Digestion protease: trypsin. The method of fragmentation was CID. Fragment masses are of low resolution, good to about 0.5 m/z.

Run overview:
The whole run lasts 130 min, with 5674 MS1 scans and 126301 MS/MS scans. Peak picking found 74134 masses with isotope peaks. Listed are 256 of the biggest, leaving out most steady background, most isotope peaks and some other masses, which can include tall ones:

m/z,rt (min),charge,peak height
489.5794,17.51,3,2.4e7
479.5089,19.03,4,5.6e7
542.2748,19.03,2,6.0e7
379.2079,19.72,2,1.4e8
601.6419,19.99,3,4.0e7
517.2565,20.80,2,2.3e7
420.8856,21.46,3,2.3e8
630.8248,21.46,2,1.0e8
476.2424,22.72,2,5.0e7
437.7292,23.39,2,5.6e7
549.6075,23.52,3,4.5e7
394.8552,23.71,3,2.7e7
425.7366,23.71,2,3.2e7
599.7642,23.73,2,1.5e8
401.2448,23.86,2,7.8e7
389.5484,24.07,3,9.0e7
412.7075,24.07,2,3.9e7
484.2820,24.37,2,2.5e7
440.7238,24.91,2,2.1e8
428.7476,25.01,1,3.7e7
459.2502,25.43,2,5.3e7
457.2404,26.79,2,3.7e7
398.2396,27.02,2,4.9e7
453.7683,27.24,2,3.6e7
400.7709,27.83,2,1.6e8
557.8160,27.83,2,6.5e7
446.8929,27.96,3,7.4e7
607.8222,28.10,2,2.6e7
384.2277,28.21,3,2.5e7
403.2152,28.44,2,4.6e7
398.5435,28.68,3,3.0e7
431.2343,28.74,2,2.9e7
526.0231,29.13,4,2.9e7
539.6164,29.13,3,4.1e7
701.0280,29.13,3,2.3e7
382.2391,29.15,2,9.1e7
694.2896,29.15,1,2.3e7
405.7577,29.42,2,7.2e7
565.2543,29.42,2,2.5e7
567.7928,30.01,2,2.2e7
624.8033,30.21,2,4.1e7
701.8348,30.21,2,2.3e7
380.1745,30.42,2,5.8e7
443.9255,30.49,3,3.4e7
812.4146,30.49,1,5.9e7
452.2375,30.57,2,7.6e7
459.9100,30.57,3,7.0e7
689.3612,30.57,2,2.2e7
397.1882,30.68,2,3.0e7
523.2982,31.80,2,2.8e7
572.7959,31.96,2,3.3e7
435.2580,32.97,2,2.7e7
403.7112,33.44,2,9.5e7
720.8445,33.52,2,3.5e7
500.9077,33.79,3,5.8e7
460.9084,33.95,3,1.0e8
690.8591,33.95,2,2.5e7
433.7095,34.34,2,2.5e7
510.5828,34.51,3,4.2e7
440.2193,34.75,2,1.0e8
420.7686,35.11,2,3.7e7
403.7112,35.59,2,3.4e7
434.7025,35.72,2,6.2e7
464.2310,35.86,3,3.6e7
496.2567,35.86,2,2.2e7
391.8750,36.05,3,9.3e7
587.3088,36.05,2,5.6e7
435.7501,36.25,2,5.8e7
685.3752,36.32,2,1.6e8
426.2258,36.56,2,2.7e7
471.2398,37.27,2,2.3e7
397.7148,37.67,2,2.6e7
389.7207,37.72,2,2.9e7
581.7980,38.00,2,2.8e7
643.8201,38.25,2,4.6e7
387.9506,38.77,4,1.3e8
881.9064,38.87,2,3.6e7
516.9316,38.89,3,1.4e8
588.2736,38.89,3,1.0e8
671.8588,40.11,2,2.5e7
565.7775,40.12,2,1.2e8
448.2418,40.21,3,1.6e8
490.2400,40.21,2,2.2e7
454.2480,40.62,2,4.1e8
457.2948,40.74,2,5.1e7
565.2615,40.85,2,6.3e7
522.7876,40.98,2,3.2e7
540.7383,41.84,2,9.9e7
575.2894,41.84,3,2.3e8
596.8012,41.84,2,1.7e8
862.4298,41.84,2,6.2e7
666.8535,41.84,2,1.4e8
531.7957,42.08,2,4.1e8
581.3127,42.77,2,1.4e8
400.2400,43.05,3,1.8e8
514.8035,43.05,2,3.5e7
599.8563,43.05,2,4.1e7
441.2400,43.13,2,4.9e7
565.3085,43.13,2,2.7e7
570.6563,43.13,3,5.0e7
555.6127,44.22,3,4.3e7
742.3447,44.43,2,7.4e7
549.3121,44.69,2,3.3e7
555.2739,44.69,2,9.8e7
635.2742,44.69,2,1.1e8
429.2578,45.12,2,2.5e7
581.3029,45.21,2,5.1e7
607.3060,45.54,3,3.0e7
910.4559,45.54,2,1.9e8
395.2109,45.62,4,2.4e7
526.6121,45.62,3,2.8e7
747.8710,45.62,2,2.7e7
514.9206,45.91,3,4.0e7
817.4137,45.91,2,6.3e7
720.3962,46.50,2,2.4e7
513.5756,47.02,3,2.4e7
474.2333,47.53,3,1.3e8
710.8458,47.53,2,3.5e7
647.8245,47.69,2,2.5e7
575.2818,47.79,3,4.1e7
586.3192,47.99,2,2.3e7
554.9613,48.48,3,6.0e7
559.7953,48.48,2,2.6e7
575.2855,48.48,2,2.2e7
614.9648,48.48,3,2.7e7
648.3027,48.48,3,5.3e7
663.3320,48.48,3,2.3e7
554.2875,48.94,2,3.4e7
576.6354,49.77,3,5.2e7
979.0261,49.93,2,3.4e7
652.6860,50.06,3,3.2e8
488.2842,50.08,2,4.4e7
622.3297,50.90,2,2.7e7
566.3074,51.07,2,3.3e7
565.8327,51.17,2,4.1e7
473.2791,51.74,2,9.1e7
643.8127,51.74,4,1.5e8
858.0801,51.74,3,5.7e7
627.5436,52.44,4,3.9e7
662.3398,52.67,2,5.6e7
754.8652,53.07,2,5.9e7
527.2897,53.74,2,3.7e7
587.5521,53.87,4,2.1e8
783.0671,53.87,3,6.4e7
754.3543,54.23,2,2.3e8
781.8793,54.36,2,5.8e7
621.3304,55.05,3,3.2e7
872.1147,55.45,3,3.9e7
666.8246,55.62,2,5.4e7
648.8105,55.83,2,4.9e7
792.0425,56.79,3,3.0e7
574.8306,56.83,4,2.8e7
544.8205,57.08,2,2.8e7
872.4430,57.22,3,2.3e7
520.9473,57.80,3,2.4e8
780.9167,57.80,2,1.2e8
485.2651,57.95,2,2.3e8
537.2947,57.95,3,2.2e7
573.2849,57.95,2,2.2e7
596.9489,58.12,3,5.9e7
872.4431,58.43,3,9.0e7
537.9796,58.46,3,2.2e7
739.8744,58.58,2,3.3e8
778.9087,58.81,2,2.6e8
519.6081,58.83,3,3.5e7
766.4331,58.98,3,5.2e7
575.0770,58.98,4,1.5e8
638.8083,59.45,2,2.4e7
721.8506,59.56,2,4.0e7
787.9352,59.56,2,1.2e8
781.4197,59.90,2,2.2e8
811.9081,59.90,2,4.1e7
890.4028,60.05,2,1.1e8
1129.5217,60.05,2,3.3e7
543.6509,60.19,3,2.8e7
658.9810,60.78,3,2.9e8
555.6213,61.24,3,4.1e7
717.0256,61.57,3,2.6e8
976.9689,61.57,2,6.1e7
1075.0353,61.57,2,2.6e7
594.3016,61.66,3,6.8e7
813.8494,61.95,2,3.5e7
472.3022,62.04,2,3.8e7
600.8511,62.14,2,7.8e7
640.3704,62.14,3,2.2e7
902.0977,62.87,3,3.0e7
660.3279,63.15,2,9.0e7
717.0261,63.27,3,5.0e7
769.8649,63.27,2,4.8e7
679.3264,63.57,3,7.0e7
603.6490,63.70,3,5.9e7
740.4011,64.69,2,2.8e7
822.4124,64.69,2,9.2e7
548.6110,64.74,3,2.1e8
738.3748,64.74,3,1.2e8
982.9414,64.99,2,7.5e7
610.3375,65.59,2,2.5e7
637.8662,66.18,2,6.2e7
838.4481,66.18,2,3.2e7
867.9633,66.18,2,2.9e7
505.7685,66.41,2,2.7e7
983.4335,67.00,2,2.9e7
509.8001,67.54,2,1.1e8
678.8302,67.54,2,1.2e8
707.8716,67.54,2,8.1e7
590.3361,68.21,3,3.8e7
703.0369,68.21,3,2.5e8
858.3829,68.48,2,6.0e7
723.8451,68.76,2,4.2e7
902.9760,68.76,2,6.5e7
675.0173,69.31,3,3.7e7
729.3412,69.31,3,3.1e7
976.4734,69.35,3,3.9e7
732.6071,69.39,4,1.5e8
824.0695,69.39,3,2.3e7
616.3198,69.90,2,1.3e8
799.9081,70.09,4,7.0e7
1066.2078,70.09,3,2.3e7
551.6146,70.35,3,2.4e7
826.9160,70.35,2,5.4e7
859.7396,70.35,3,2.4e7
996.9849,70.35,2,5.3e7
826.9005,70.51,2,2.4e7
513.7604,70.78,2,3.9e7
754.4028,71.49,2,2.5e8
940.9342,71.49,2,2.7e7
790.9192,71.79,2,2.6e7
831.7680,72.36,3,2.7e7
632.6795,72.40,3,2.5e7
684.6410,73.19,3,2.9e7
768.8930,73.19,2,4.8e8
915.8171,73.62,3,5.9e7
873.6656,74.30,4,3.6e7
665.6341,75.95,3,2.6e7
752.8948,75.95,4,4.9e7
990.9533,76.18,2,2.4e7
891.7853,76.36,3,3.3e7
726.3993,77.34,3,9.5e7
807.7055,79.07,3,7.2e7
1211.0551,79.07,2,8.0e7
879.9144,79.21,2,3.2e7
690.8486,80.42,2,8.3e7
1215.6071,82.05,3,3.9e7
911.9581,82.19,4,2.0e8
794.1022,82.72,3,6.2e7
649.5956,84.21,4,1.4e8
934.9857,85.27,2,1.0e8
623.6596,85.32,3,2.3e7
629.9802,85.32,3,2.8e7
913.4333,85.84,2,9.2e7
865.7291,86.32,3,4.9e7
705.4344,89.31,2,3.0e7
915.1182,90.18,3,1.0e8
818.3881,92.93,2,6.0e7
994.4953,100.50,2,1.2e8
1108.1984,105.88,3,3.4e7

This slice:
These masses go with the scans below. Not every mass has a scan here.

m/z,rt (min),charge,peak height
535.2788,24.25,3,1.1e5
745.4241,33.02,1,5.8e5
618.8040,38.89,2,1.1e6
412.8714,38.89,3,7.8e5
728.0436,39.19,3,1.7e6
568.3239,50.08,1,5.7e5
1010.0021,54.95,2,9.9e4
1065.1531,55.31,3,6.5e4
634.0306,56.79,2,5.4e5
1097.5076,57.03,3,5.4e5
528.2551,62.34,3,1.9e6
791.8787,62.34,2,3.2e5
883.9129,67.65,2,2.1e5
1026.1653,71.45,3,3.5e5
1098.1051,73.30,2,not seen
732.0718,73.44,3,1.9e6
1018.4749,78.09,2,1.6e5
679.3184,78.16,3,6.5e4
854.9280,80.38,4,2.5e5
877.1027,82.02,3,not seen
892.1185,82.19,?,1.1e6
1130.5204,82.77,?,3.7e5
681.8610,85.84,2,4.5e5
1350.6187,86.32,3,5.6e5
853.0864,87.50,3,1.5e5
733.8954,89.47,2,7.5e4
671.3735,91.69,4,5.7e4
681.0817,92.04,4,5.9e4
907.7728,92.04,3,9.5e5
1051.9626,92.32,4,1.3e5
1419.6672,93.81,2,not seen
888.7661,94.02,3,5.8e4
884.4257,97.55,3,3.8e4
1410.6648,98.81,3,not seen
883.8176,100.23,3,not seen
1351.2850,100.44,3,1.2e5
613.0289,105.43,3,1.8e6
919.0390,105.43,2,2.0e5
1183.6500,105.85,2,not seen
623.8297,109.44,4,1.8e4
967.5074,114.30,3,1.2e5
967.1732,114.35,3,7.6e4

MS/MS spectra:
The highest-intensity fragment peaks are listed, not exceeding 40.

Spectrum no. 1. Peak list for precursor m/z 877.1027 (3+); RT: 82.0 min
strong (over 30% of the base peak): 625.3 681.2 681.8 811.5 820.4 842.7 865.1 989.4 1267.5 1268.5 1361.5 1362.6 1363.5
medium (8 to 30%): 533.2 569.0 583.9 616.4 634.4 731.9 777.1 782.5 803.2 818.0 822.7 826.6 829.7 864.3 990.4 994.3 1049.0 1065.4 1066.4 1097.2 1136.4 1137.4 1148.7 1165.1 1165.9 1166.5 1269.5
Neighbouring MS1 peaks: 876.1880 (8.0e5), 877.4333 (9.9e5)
What it could be:
  GHN(deam)GWVTQIATTPQFPDMILSASR selected as M+1 - 85%
Peak identities:
- y12 2+, 681.8
- y12, 1361.5
- y12 iso1, 1362.6
- y9, 989.4
- b15-H2O 2+, 811.5
- b12, 1267.5
- b12-H2O 2+, 625.3
- b15 2+, 820.4
- b12 iso1, 1268.5
- y9 iso1, 990.4
- y13 2+, 731.9
- b12 2+, 634.4
- y15 2+, 818.0
- y10 2+, 569.0
- b10, 1065.4
- y10, 1136.4
- y5, 533.2
- b11 2+, 583.9
- b8-NH3, 864.3
- b21 2+, 1148.7
- b11, 1166.5
- y14 2+, 782.5
- b9, 994.3
- b19 2+, 1049.0

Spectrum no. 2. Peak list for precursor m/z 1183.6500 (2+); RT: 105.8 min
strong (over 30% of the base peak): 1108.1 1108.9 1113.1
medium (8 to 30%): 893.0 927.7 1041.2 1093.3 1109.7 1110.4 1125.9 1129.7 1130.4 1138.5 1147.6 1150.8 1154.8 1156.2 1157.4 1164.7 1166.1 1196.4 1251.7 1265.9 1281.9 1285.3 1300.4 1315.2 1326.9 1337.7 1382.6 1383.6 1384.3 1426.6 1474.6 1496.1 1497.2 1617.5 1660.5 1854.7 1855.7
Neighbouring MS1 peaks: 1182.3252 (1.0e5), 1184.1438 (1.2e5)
What it could be:
  VGAGNLPDFLPFLLAQIEAQPR - 90%
Peak identities:
- y16, 1854.7
- y16 iso1, 1855.7
- y12, 1382.6
- y10, 1138.5
- y12 iso1, 1383.6

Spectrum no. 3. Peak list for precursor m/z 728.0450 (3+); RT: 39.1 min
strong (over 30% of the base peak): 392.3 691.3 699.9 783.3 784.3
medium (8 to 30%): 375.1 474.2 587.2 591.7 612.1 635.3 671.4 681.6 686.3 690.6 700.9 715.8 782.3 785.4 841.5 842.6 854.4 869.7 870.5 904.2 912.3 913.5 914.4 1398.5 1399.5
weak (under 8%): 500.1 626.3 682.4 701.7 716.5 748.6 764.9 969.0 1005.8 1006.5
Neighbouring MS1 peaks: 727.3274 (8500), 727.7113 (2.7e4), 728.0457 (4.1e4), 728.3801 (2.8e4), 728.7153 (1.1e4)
What it could be:
  AVNASGPGKPSDTSEPVLVEAR selected as M+1 - 90%
Peak identities:
- y7, 783.3
- b15 2+, 699.9
- y7 2+, 392.3
- y7 iso1, 784.3
- y18 2+, 913.5
- y16 2+, 841.5
- b15, 1398.5
- y5, 587.2
- y8, 912.3
- y4, 474.2
- y17 2+, 869.7
- b13 2+, 591.7
- b18 2+, 854.4
- y3, 375.1
- y6, 686.3
- b9, 782.3
- b19 2+ or y18-H2O 2+, 904.2
- b14 2+, 635.3
- b16 2+, 748.6
- y20 2+, 1005.8

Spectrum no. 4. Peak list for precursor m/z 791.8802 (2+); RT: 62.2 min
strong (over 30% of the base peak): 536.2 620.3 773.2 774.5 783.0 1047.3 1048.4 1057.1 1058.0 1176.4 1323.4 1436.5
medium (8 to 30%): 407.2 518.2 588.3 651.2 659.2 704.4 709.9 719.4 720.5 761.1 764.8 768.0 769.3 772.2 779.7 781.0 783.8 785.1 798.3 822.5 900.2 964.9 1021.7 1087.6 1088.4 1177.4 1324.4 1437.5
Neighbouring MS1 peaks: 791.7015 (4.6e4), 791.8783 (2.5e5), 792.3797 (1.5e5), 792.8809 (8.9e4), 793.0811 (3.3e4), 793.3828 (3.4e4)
What it could be:
  NNDGRIDFDEFLK - 99%
Peak identities:
- y10 2+, 620.3
- b9, 1047.3
- precursor-H2O 2+, 783.0
- y4, 536.2
- b12, 1436.5
- b11, 1323.4
- b9 iso1, 1048.4
- b10, 1176.4
- b12 iso1, 1437.5
- b11 iso1, 1324.4
- y3, 407.2
- y6, 798.3
- y4-H2O, 518.2
- b10 iso1, 1177.4
- b7, 785.1
- y5, 651.2

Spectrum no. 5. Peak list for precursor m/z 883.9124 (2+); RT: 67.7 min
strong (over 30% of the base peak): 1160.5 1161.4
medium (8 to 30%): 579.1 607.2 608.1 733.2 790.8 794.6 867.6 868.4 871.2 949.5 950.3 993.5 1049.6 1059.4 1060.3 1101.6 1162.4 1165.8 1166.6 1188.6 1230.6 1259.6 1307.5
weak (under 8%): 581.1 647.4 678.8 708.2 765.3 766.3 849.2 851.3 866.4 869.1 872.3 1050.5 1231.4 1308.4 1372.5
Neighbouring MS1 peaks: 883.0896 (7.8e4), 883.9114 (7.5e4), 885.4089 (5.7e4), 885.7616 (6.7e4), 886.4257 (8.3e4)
What it could be:
  MWAAFPPDVGGNVDYK - 40%
Peak identities:
- y11, 1160.5
- y11 iso1, 1161.4
- b5, 607.2
- a5, 579.1
- y12, 1307.5
- b5 iso1, 608.1
- y12 iso1, 1308.4
- y8, 851.3

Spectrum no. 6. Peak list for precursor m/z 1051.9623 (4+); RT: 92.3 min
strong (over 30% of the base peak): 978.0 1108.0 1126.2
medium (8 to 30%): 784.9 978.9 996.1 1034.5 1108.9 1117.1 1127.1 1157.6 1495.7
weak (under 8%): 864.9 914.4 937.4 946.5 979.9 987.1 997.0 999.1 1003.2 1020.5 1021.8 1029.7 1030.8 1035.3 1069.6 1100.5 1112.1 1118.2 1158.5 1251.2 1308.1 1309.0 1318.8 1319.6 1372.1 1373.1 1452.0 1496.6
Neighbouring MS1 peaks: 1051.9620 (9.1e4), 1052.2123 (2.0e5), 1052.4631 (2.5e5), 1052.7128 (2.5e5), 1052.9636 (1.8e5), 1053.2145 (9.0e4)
What it could be:
  HC(cam)GYLALVTSLSC(cam)GADWVFIPEC(cam)PPDDDWEEHLC(cam)R - 90%
Peak identities:
- y15 2+, 978.0
- b20 2+, 1126.2
- y17 2+, 1108.0
- y16 2+, 1034.5
- b20-H2O 2+, 1117.1
- y18 2+, 1157.6
- b18 2+, 996.1
- y12 2+, 784.9
- y24 2+, 1495.7
- b17 2+, 946.5
- y20 2+, 1308.1
- b19 2+, 1069.6
- y22 2+, 1372.1
- y13 2+, 864.9
- y23 2+, 1452.0
- b8, 914.4

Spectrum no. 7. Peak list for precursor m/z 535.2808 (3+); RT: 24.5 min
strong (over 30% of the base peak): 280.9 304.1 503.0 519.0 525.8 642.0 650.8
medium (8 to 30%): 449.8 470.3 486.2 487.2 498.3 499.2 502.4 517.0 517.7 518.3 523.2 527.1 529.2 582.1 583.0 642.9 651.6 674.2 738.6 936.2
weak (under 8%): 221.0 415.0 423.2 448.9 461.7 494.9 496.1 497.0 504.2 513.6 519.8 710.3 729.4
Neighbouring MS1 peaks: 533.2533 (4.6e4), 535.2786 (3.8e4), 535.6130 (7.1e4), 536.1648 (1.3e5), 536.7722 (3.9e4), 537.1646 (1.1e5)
What it could be:
  KETHIVWYKDER - 99%
Peak identities:
- b10 2+, 650.8
- y2, 304.1
- b10-H2O 2+, 642.0
- y11 2+, 738.6
- y10 2+, 674.2
- b8 2+ or y4-H2O, 529.2
- y10 3+, 449.8
- y7 2+, 498.3
- y5, 710.3
- b4, 496.1
- y6 2+, 448.9
- y11-H2O 2+, 729.4

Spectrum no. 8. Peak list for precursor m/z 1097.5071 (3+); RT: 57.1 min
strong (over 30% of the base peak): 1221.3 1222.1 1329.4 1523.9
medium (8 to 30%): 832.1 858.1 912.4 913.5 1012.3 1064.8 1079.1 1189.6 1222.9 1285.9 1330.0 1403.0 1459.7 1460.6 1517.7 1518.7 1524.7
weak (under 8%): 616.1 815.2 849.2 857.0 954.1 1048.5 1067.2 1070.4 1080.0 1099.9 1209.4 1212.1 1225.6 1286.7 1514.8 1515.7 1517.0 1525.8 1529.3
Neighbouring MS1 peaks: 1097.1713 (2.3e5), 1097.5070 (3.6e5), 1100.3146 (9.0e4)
What it could be:
  NAADNFSEPSESSGAITARDEIDAPNASLDPK selected as M+1 - 30%
Peak identities:
- y24 2+, 1221.3
- y26 2+, 1329.4
- b30 2+, 1523.9
- y25 2+, 1285.9
- y27 2+, 1403.0
- y21 2+, 1064.8
- y17 2+, 913.5
- y28 2+, 1459.7
- y9, 912.4
- b23 2+, 1189.6
- b30-H2O 2+, 1514.8
- y16 2+, 857.0
- y24-H2O 2+, 1212.1
- b8, 849.2

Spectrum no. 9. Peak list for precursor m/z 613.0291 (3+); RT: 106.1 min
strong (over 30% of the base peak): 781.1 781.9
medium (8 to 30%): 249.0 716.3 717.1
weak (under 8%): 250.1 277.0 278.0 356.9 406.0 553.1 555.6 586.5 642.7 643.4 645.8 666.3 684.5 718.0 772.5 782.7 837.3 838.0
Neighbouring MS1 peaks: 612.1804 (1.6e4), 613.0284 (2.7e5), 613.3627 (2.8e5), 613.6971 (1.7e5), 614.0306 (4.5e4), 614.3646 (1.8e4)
What it could be:
  YLEFISEIIIEVLKK - 90%
Peak identities:
- y13 2+, 781.1
- y12 2+ or b12-H2O 2+, 716.3
- a2, 249.0
- y10 2+, 586.5
- b2, 277.0
- y11 2+, 642.7
- b3, 406.0
- b5, 666.3

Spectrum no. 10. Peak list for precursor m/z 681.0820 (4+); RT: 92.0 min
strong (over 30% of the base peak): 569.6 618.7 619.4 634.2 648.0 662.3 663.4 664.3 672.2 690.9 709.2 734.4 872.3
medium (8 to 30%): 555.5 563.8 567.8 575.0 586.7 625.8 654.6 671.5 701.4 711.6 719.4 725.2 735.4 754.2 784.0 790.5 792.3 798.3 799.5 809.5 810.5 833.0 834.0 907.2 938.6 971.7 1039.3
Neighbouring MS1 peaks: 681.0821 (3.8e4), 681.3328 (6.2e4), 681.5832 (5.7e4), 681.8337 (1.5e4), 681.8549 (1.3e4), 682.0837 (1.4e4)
What it could be:
  FEALAAHDALVELSGAMNTAAC(cam)SLMK - 90%
Peak identities:
- b14 2+, 734.4
- y6, 709.2
- b13 2+, 690.9
- b16 2+, 798.3
- y10 2+, 563.8
- y15 2+ or y23 3+, 792.3
- b10, 1039.3
- b19 2+, 971.7
- y13 2+, 671.5

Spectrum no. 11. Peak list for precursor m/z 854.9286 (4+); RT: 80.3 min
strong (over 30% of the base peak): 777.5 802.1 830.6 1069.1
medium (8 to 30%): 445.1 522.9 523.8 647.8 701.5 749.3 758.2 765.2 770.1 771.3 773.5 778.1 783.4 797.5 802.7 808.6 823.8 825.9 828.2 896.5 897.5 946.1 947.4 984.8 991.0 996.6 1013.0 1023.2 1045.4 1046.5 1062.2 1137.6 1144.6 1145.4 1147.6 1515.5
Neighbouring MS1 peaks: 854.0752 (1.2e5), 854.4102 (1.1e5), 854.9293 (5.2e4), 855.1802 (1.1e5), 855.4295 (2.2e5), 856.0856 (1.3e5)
What it could be:
  VIHDNFGIVEGLMTTVHAITATQKT(ph)VDGPSGK - 20%
  VIHDNFGIVEGLMTTVHAITATQKTVDGPS(ph)GK - 20%
  VIHDNFGIVEGLMTTVHAIT(ph)ATQKTVDGPSGK - 15%
  VIHDNFGIVEGLMTTVHAITAT(ph)QKTVDGPSGK - 15%
Peak identities, assuming the first:
- precursor-H3PO4 4+, 830.6
- y23-H2O 3+, 802.1
- y15 2+, 777.5
- y30 3+, 1069.1
- y29 3+, 1023.2
- y20 2+, 1062.2
- y19 2+, 996.6
- b8, 896.5
- y20-H3PO4 2+, 1013.0
- y22 3+ or b7-H2O, 765.2
- b28 2+, 1515.5
- y5, 445.1
- y18 2+, 946.1
- b7, 783.4
- b12 2+, 647.8
- b8 iso1, 897.5

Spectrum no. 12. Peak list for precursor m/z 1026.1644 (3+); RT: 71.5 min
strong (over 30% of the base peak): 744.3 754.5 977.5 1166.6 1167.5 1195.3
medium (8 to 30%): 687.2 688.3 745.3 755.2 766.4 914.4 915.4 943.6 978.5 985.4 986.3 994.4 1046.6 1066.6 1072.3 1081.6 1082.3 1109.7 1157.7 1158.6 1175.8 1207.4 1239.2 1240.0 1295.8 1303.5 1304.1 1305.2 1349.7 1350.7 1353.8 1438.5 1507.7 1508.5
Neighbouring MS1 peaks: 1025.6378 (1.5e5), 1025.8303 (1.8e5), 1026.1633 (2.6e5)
What it could be:
  VTGLVEGNEYEFHVMAENAAGIGPASGISR selected as M+1 - 60%
  VTGLVEGNEYEFHVMAEN(deam)AAGIGPASGISR - 15%
  VTGLVEGN(deam)EYEFHVMAENAAGIGPASGISR - 5%
Peak identities, assuming the first:
- y8, 744.3
- b22 2+, 1166.6
- b23 2+, 1195.3
- y25 2+, 1304.1
- y10, 914.4
- y24 2+, 1239.2
- y8 iso1, 745.3
- y7, 687.2
- y11, 985.4
- b20 2+, 1081.6
- y10 iso1, 915.4
- y7 iso1, 688.3
- y11 iso1, 986.3
- y28 2+, 1438.5

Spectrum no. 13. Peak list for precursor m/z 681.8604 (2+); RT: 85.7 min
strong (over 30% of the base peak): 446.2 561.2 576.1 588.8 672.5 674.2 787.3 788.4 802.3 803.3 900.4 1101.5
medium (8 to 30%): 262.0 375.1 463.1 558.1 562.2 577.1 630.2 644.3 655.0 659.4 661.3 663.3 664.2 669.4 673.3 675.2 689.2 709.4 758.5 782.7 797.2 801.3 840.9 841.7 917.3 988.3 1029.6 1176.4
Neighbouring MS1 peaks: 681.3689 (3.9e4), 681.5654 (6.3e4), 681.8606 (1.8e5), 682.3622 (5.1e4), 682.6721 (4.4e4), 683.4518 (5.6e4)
What it could be:
  FLEGLEDLEGLK - 70%
Peak identities:
- y6, 674.2
- y7, 803.3
- y4, 446.2
- precursor-H2O 2+, 672.5
- b8, 917.3
- b6, 689.2
- y6 iso1, 675.2

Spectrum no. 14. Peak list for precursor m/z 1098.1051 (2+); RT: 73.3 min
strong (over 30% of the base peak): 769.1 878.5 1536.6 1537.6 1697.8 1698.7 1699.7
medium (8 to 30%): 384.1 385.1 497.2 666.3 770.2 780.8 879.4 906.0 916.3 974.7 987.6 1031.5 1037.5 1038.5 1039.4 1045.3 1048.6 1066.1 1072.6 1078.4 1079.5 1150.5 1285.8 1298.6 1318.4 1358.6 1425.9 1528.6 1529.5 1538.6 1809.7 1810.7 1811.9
What it could be:
  VFHLPTTTFIGGQEPALPLR selected as M+1 - 90%
Peak identities:
- y16 iso1, 1698.7
- y16, 1697.8
- y18 2+, 974.7
- y10, 1037.5
- y10 iso1, 1038.5
- b14, 1528.6
- b3, 384.1
- b4, 497.2
- y6, 666.3
- y11, 1150.5
- y17 2+, 906.0
- b14 iso1, 1529.5
- y3, 385.1
- b17, 1809.7

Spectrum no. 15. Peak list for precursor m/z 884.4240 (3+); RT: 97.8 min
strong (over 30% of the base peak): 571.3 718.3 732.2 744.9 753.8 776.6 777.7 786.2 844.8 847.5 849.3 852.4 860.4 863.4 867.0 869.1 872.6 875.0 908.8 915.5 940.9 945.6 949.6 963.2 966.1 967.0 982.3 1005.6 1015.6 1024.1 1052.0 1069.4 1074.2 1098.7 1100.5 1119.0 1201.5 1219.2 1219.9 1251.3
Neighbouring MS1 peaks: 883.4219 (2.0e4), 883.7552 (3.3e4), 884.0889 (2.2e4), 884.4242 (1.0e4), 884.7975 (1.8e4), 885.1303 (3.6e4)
What it could be: none found

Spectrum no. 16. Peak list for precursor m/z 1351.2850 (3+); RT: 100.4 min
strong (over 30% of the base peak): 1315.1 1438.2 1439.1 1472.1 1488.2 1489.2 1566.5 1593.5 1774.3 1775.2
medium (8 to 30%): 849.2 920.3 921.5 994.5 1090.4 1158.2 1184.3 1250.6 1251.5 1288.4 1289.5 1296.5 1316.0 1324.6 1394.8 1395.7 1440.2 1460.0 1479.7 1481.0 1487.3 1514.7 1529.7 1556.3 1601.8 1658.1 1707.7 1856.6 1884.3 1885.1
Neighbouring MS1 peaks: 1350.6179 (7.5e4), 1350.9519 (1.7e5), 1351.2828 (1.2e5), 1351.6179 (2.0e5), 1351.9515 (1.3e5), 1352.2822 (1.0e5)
What it could be:
  GILGYTEDQVVSC(cam)DFNSN(deam)SHSSTFDAGAGIALNDNFVK selected as M+1 - 85%
Peak identities:
- y27 2+, 1438.2
- y28 2+, 1488.2
- y33 2+, 1774.3
- b30 2+, 1566.5
- b28-H2O 2+, 1472.1
- y25 2+, 1315.1
- b32 2+, 1658.1
- y26 2+, 1394.8
- y35 2+, 1884.3
- b8 or y7, 849.2
- y8, 920.3
- y30 2+ or b31 2+, 1601.8
- y23 2+, 1184.3
- b23 2+, 1250.6
- y8 iso1, 921.5
- y10, 1090.4
- b28 2+, 1481.0

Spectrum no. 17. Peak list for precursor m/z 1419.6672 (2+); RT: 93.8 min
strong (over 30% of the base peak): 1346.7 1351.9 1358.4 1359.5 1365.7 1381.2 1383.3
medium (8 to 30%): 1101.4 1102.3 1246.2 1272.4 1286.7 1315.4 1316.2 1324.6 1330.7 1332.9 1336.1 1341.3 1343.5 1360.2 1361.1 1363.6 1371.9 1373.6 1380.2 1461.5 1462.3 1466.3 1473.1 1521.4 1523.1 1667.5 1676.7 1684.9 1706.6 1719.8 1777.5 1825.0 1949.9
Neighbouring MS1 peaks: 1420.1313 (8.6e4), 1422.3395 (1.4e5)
What it could be: unassigned

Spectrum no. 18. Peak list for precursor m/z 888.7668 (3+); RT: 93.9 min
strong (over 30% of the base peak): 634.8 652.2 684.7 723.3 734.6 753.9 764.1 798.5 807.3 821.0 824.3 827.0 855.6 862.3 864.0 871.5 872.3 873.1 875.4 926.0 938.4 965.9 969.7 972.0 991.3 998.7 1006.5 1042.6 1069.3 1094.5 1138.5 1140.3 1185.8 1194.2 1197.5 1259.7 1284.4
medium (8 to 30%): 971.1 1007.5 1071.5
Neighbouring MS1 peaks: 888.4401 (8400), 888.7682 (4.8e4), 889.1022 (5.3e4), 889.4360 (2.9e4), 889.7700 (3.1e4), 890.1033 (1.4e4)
What it could be:
  FEALAAHDALVELSGAMNTAACSLMK - 99%
Peak identities:
- b16 2+, 798.5
- y10, 1069.3
- b17 2+, 864.0
- y12, 1197.5
- b21 2+, 1042.6
- b25 2+, 1259.7
- y8, 824.3
- y11, 1140.3
- y9, 938.4
- b11, 1138.5
- y6, 652.2
- y13, 1284.4
- y7, 723.3
- b19 2+, 971.1

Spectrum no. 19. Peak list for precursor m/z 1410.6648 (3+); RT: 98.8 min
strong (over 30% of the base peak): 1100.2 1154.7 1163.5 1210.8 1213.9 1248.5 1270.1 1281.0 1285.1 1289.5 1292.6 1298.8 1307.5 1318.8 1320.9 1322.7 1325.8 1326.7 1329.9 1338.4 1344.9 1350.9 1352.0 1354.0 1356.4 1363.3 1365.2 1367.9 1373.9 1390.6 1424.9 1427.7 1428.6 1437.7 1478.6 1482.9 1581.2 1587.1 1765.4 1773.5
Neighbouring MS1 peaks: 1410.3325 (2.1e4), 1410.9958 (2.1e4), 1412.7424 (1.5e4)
What it could be: no reliable match

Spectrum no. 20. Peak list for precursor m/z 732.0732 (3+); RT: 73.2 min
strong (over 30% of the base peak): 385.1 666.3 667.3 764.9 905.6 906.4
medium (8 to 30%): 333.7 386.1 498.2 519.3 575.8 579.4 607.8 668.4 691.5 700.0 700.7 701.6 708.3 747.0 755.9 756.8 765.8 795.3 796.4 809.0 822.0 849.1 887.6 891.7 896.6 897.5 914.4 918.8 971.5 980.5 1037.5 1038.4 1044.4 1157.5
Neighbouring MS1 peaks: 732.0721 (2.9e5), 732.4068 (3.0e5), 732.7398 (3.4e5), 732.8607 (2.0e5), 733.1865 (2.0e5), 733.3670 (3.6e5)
What it could be:
  VFHLPTTTFIGGQEPALPLR - 99%
Peak identities:
- b17 2+, 905.6
- y6, 666.3
- b14 2+, 764.9
- y3, 385.1
- y6 iso1, 667.3
- y10, 1037.5
- b14-H2O 2+, 755.9
- y7, 795.3
- b10 2+, 579.4
- b16 2+, 849.1
- y6 2+, 333.7
- y10 iso1, 1038.4
- b9, 1044.4
- b11 2+, 607.8
- b13 2+, 700.7
- y9, 980.5
- b10, 1157.5
- y10 2+, 519.3
- y11 2+, 575.8
- y3 iso1, 386.1
- y4, 498.2

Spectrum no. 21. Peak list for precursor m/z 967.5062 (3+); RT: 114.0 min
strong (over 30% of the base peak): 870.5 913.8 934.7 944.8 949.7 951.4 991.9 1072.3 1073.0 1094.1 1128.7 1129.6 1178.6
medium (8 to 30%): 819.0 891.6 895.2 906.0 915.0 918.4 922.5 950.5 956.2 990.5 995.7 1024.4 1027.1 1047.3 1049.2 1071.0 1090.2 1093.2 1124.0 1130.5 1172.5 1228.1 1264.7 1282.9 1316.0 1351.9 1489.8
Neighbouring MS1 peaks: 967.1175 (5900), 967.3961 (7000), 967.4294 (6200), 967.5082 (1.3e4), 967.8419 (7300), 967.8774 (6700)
What it could be:
  LSDQTVLFQGAGEAALGIAHLVVMAMEK selected as M+1 - 75%
Peak identities:
- y10 or y22 2+, 1128.7
- y21 2+, 1072.3
- y19 2+, 934.7
- y17 2+, 870.5
- b20 2+, 990.5
- b21 2+, 1047.3
- y18 2+, 906.0

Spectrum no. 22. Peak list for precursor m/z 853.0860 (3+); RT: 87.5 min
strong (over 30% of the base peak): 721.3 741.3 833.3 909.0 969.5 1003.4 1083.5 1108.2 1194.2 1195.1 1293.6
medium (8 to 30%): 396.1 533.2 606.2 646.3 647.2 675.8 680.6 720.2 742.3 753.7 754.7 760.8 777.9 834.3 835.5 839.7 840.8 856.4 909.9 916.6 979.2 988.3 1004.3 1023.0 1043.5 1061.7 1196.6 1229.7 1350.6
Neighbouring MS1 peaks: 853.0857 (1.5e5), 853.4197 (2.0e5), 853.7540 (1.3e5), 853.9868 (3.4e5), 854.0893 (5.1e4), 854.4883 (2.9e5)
What it could be:
  VAGDEESYTVFKDLFDPIIQDR - 99%
Peak identities:
- y20 2+, 1194.2
- y6, 741.3
- b16 2+, 909.0
- b8-H2O, 833.3
- y18 2+, 1108.2
- y8, 1003.4
- b13 2+, 721.3
- y17 2+, 1043.5
- y6 iso1, 742.3
- b8-H2O iso1, 834.3
- y21 2+, 1229.7
- y16 2+, 979.2
- b19-H2O 2+, 1061.7
- b14 2+, 777.9
- y7, 856.4
- y8 iso1, 1004.3
- y11 2+, 680.6

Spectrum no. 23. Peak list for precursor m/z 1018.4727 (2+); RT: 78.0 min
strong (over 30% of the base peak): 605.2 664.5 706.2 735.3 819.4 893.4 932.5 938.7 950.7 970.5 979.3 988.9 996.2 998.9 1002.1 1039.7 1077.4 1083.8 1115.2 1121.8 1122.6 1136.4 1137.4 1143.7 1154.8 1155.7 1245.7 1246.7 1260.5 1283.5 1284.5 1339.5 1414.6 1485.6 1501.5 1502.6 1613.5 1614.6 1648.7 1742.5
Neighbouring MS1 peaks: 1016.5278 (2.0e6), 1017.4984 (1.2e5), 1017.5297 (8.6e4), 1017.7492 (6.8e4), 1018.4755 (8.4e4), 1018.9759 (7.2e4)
What it could be:
  SSNVFSMFDQTQIQEFK - 99%
Peak identities:
- y12, 1501.5
- y10, 1283.5
- y12 iso1, 1502.6
- y13, 1648.7
- y9, 1136.4
- y10 iso1, 1284.5
- b6-NH3, 605.2
- b15, 1742.5
- b13, 1485.6
- b14, 1613.5
- y7, 893.4
- y11, 1414.6
- b14 iso1, 1614.6
- y9 iso1, 1137.4

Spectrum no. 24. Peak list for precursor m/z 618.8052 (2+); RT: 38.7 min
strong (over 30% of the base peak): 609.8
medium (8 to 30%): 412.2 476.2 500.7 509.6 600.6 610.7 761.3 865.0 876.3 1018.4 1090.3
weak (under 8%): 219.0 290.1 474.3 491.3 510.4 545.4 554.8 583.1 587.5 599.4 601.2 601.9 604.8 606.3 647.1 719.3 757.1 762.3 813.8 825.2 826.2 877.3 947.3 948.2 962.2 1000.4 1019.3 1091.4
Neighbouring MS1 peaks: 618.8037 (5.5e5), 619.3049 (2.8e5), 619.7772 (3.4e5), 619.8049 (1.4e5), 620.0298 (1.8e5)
What it could be:
  FAAADSFDHKK - 99%
Peak identities:
- precursor-H2O 2+, 609.8
- y9 2+, 509.6
- y9-H2O 2+, 500.7
- y6, 761.3
- b5, 476.2
- y3, 412.2
- y7, 876.3
- y9, 1018.4
- b10, 1090.3
- b8, 825.2
- y8, 947.3
- y6 iso1, 762.3
- y7 iso1, 877.3
- b2, 219.0
- b10 iso1, 1091.4
- y9 iso1, 1019.3
- b9, 962.2
- b8 iso1, 826.2
- b3, 290.1
- y8 2+, 474.3
- y9-H2O, 1000.4
- y8 iso1, 948.2

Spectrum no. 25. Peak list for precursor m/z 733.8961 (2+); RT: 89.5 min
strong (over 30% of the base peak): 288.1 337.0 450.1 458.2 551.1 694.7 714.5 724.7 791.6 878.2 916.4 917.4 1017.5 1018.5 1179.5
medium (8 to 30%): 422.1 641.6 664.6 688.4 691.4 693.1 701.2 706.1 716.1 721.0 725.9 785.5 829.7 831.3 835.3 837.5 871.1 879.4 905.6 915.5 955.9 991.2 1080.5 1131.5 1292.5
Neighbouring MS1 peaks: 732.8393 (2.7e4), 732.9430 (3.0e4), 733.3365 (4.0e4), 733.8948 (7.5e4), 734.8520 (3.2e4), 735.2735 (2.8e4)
What it could be:
  (pyro)-QPGAITDLTEAVLR - 98%
Peak identities:
- y9, 1017.5
- b12, 1179.5
- y9 iso1, 1018.5
- b4, 337.0
- precursor-H2O 2+, 724.7
- b6, 551.1
- b5, 450.1
- y2, 288.1
- y4, 458.2
- y8, 916.4
- b13, 1292.5
- y6, 688.4
- a5, 422.1
- b11, 1080.5

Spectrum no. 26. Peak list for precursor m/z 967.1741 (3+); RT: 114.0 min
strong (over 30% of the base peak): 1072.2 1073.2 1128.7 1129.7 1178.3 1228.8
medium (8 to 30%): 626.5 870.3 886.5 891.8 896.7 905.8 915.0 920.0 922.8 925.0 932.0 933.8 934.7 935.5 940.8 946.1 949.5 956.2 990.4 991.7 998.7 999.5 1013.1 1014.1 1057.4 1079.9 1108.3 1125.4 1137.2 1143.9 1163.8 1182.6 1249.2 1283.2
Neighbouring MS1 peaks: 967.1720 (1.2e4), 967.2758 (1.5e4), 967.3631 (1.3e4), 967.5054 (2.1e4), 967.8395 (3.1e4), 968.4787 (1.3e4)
What it could be:
  LSDQTVLFQGAGEAALGIAHLVVMAMEK - 90%
Peak identities:
- y10 or y22 2+, 1128.7
- y21 2+, 1072.2
- y23 2+, 1178.3
- y24 2+, 1228.8
- y19 2+, 934.7
- y9, 1057.4
- y20 2+, 998.7
- y17 2+, 870.3
- b18 2+ or b8-H2O, 886.5
- b23-H2O 2+, 1137.2

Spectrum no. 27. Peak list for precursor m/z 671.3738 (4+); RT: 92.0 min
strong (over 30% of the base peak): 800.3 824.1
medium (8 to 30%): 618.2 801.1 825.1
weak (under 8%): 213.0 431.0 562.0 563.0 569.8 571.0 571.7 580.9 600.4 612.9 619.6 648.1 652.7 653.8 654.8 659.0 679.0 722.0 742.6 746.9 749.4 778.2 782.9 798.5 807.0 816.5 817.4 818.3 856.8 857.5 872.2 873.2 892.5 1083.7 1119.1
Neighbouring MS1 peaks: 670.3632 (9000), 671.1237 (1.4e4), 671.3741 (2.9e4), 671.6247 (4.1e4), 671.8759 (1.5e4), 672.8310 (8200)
What it could be:
  IVAPELYIAVGISGAIQHLAGMKDSK selected as M+1 - 45%
Peak identities:
- y24 3+, 824.1
- y23 3+, 800.3
- y16 2+, 807.0
- y14 2+, 722.0
- b2, 213.0

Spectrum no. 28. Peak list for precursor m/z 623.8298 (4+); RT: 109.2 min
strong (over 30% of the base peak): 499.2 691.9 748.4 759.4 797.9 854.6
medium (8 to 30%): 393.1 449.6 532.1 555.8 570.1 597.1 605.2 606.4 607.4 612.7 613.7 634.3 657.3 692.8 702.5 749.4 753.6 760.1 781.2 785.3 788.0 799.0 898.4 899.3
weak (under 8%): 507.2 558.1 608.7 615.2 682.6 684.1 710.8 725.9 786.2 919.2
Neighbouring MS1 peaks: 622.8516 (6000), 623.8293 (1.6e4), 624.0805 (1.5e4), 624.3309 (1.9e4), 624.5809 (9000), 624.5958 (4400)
What it could be:
  SEVELVQIVIDGVNYLVDCEKK - 90%
Peak identities:
- y13 2+ or b14 2+, 748.4
- y14 2+, 797.9
- y15 2+, 854.6
- y20 3+, 759.4
- y12 2+, 691.9
- y15 3+, 570.1
- y11 2+, 634.3
- b8, 898.4
- b7, 785.3
- b6, 657.3
- b8 iso1, 899.3
- y5-NH3, 605.2
- y4, 507.2
- b7 iso1, 786.2
- b5, 558.1

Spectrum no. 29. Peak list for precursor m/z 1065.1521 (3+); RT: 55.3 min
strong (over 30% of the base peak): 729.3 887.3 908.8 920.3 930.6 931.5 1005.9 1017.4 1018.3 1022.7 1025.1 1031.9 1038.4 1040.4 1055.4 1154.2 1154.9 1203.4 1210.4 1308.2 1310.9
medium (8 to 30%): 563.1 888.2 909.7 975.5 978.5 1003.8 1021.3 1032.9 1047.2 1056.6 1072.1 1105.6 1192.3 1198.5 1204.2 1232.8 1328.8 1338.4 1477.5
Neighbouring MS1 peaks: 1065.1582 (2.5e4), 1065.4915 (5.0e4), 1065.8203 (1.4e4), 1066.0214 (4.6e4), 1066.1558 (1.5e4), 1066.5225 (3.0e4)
What it could be:
  KEENEVSAPAPPPEEWSLGESPAGGEEQDK - 90%
Peak identities:
- y22 2+, 1154.2
- b8, 887.3
- b10-NH3, 1038.4
- y10, 1017.4
- b10, 1055.4
- y12, 1203.4
- y10 iso1, 1018.3
- b6, 729.3
- y24 2+, 1232.8
- y12 iso1, 1204.2
- b10 iso1, 1056.6
- y19 2+, 1021.3
- b8 iso1, 888.2
- y21 2+, 1105.6

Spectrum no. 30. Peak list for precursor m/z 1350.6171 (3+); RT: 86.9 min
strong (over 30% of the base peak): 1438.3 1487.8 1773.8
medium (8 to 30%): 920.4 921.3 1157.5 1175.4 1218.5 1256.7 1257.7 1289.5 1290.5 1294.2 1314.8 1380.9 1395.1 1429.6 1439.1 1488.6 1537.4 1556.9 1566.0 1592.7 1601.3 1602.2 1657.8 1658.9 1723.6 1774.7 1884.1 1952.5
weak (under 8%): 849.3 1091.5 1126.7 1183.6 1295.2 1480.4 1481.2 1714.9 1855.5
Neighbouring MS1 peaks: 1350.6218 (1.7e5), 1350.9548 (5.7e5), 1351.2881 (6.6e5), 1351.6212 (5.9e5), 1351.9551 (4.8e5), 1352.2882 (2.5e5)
What it could be:
  GILGYTEDQVVSC(cam)DFNSNSHSSTFDAGAGIALNDNFVK - 99%
Peak identities:
- y27 2+, 1438.3
- y28 2+, 1487.8
- y33 2+, 1773.8
- y32 2+, 1723.6
- y30 2+ or b31 2+, 1601.3
- y35 2+, 1884.1
- y36 3+, 1294.2
- b30 2+, 1566.0
- y31 2+, 1658.9
- y13, 1289.5
- y8, 920.4
- y25 2+ or b24-H2O 2+, 1314.8
- y12, 1218.5
- b11, 1175.4
- b11-H2O, 1157.5
- y8 iso1, 921.3
- b32 2+, 1657.8
- b37 2+, 1952.5
- y26 2+, 1395.1
- b25 2+, 1380.9
- y34 2+, 1855.5
- y23 2+, 1183.6
- b33 2+, 1714.9
- b28 2+, 1480.4
- y22 2+, 1126.7

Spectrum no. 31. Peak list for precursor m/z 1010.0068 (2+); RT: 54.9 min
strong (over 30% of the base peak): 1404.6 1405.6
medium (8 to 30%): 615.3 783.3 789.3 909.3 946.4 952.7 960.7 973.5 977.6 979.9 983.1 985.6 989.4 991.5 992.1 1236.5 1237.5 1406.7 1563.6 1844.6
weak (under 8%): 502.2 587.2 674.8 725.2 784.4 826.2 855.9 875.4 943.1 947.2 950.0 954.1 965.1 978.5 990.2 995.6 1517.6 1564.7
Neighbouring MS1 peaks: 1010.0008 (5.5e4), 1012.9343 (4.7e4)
What it could be:
  IMEQIPAPAQNTFSASSAR - 90%
Peak identities:
- y14, 1404.6
- y14 iso1, 1405.6
- y12, 1236.5
- b5, 615.3
- y12 iso1, 1237.5
- b7, 783.3
- y15, 1517.6
- a5, 587.2
- y7, 725.2
- b4, 502.2
- y8, 826.2
- b7 iso1, 784.4

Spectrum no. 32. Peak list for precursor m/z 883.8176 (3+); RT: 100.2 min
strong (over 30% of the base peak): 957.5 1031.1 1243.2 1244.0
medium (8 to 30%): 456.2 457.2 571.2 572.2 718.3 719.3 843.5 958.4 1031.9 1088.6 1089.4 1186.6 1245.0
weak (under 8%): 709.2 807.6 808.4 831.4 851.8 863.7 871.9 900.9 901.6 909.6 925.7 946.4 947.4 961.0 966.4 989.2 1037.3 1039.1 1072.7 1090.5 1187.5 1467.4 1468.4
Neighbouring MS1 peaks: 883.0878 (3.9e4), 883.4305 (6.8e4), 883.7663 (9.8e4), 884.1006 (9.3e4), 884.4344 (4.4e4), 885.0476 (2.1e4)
What it could be:
  C(cam)IQAVEMRGITILGLYRIGGVNSK selected as M+1 - 25%
Peak identities:
- b4-NH3, 456.2
- y20 2+ or y10-H2O, 1088.6
- b4-NH3 iso1, 457.2
- y16 2+, 831.4
- y19 2+, 1039.1

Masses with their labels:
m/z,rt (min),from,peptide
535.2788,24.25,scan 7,KETHIVWYKDER
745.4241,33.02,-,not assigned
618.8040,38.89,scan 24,FAAADSFDHKK
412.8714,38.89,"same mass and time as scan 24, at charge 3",FAAADSFDHKK
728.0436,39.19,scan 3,AVNASGPGKPSDTSEPVLVEAR selected as M+1
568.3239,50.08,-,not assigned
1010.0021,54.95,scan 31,IMEQIPAPAQNTFSASSAR
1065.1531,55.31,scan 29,KEENEVSAPAPPPEEWSLGESPAGGEEQDK
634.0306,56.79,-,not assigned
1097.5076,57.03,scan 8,NAADNFSEPSESSGAITARDEIDAPNASLDPK selected as M+1 (only a guess)
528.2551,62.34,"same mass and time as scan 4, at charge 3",NNDGRIDFDEFLK
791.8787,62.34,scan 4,NNDGRIDFDEFLK
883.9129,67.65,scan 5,MWAAFPPDVGGNVDYK (only a guess)
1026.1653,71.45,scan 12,VTGLVEGNEYEFHVMAENAAGIGPASGISR selected as M+1 (uncertain)
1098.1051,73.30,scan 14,VFHLPTTTFIGGQEPALPLR selected as M+1
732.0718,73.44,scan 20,VFHLPTTTFIGGQEPALPLR
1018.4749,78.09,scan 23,SSNVFSMFDQTQIQEFK
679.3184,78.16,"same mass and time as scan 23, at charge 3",SSNVFSMFDQTQIQEFK
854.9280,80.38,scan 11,VIHDNFGIVEGLMTTVHAITATQKT(ph)VDGPSGK (only a guess)
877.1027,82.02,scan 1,GHN(deam)GWVTQIATTPQFPDMILSASR selected as M+1
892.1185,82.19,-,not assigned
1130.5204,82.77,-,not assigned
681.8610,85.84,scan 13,FLEGLEDLEGLK (uncertain)
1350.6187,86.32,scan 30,GILGYTEDQVVSC(cam)DFNSNSHSSTFDAGAGIALNDNFVK
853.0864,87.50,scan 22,VAGDEESYTVFKDLFDPIIQDR
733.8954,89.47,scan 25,(pyro)-QPGAITDLTEAVLR
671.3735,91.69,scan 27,IVAPELYIAVGISGAIQHLAGMKDSK selected as M+1 (only a guess)
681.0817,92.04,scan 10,FEALAAHDALVELSGAMNTAAC(cam)SLMK
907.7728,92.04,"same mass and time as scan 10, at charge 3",FEALAAHDALVELSGAMNTAAC(cam)SLMK
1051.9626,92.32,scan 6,HC(cam)GYLALVTSLSC(cam)GADWVFIPEC(cam)PPDDDWEEHLC(cam)R
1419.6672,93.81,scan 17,not assigned
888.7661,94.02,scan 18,FEALAAHDALVELSGAMNTAACSLMK
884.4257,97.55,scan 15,not assigned
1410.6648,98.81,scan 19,not assigned
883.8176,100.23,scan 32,C(cam)IQAVEMRGITILGLYRIGGVNSK selected as M+1 (only a guess)
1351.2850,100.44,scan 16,GILGYTEDQVVSC(cam)DFNSN(deam)SHSSTFDAGAGIALNDNFVK selected as M+1
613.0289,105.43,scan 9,YLEFISEIIIEVLKK
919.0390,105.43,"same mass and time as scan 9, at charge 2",YLEFISEIIIEVLKK
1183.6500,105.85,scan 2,VGAGNLPDFLPFLLAQIEAQPR
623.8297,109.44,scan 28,SEVELVQIVIDGVNYLVDCEKK
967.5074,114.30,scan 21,LSDQTVLFQGAGEAALGIAHLVVMAMEK selected as M+1 (uncertain)
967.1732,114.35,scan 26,LSDQTVLFQGAGEAALGIAHLVVMAMEK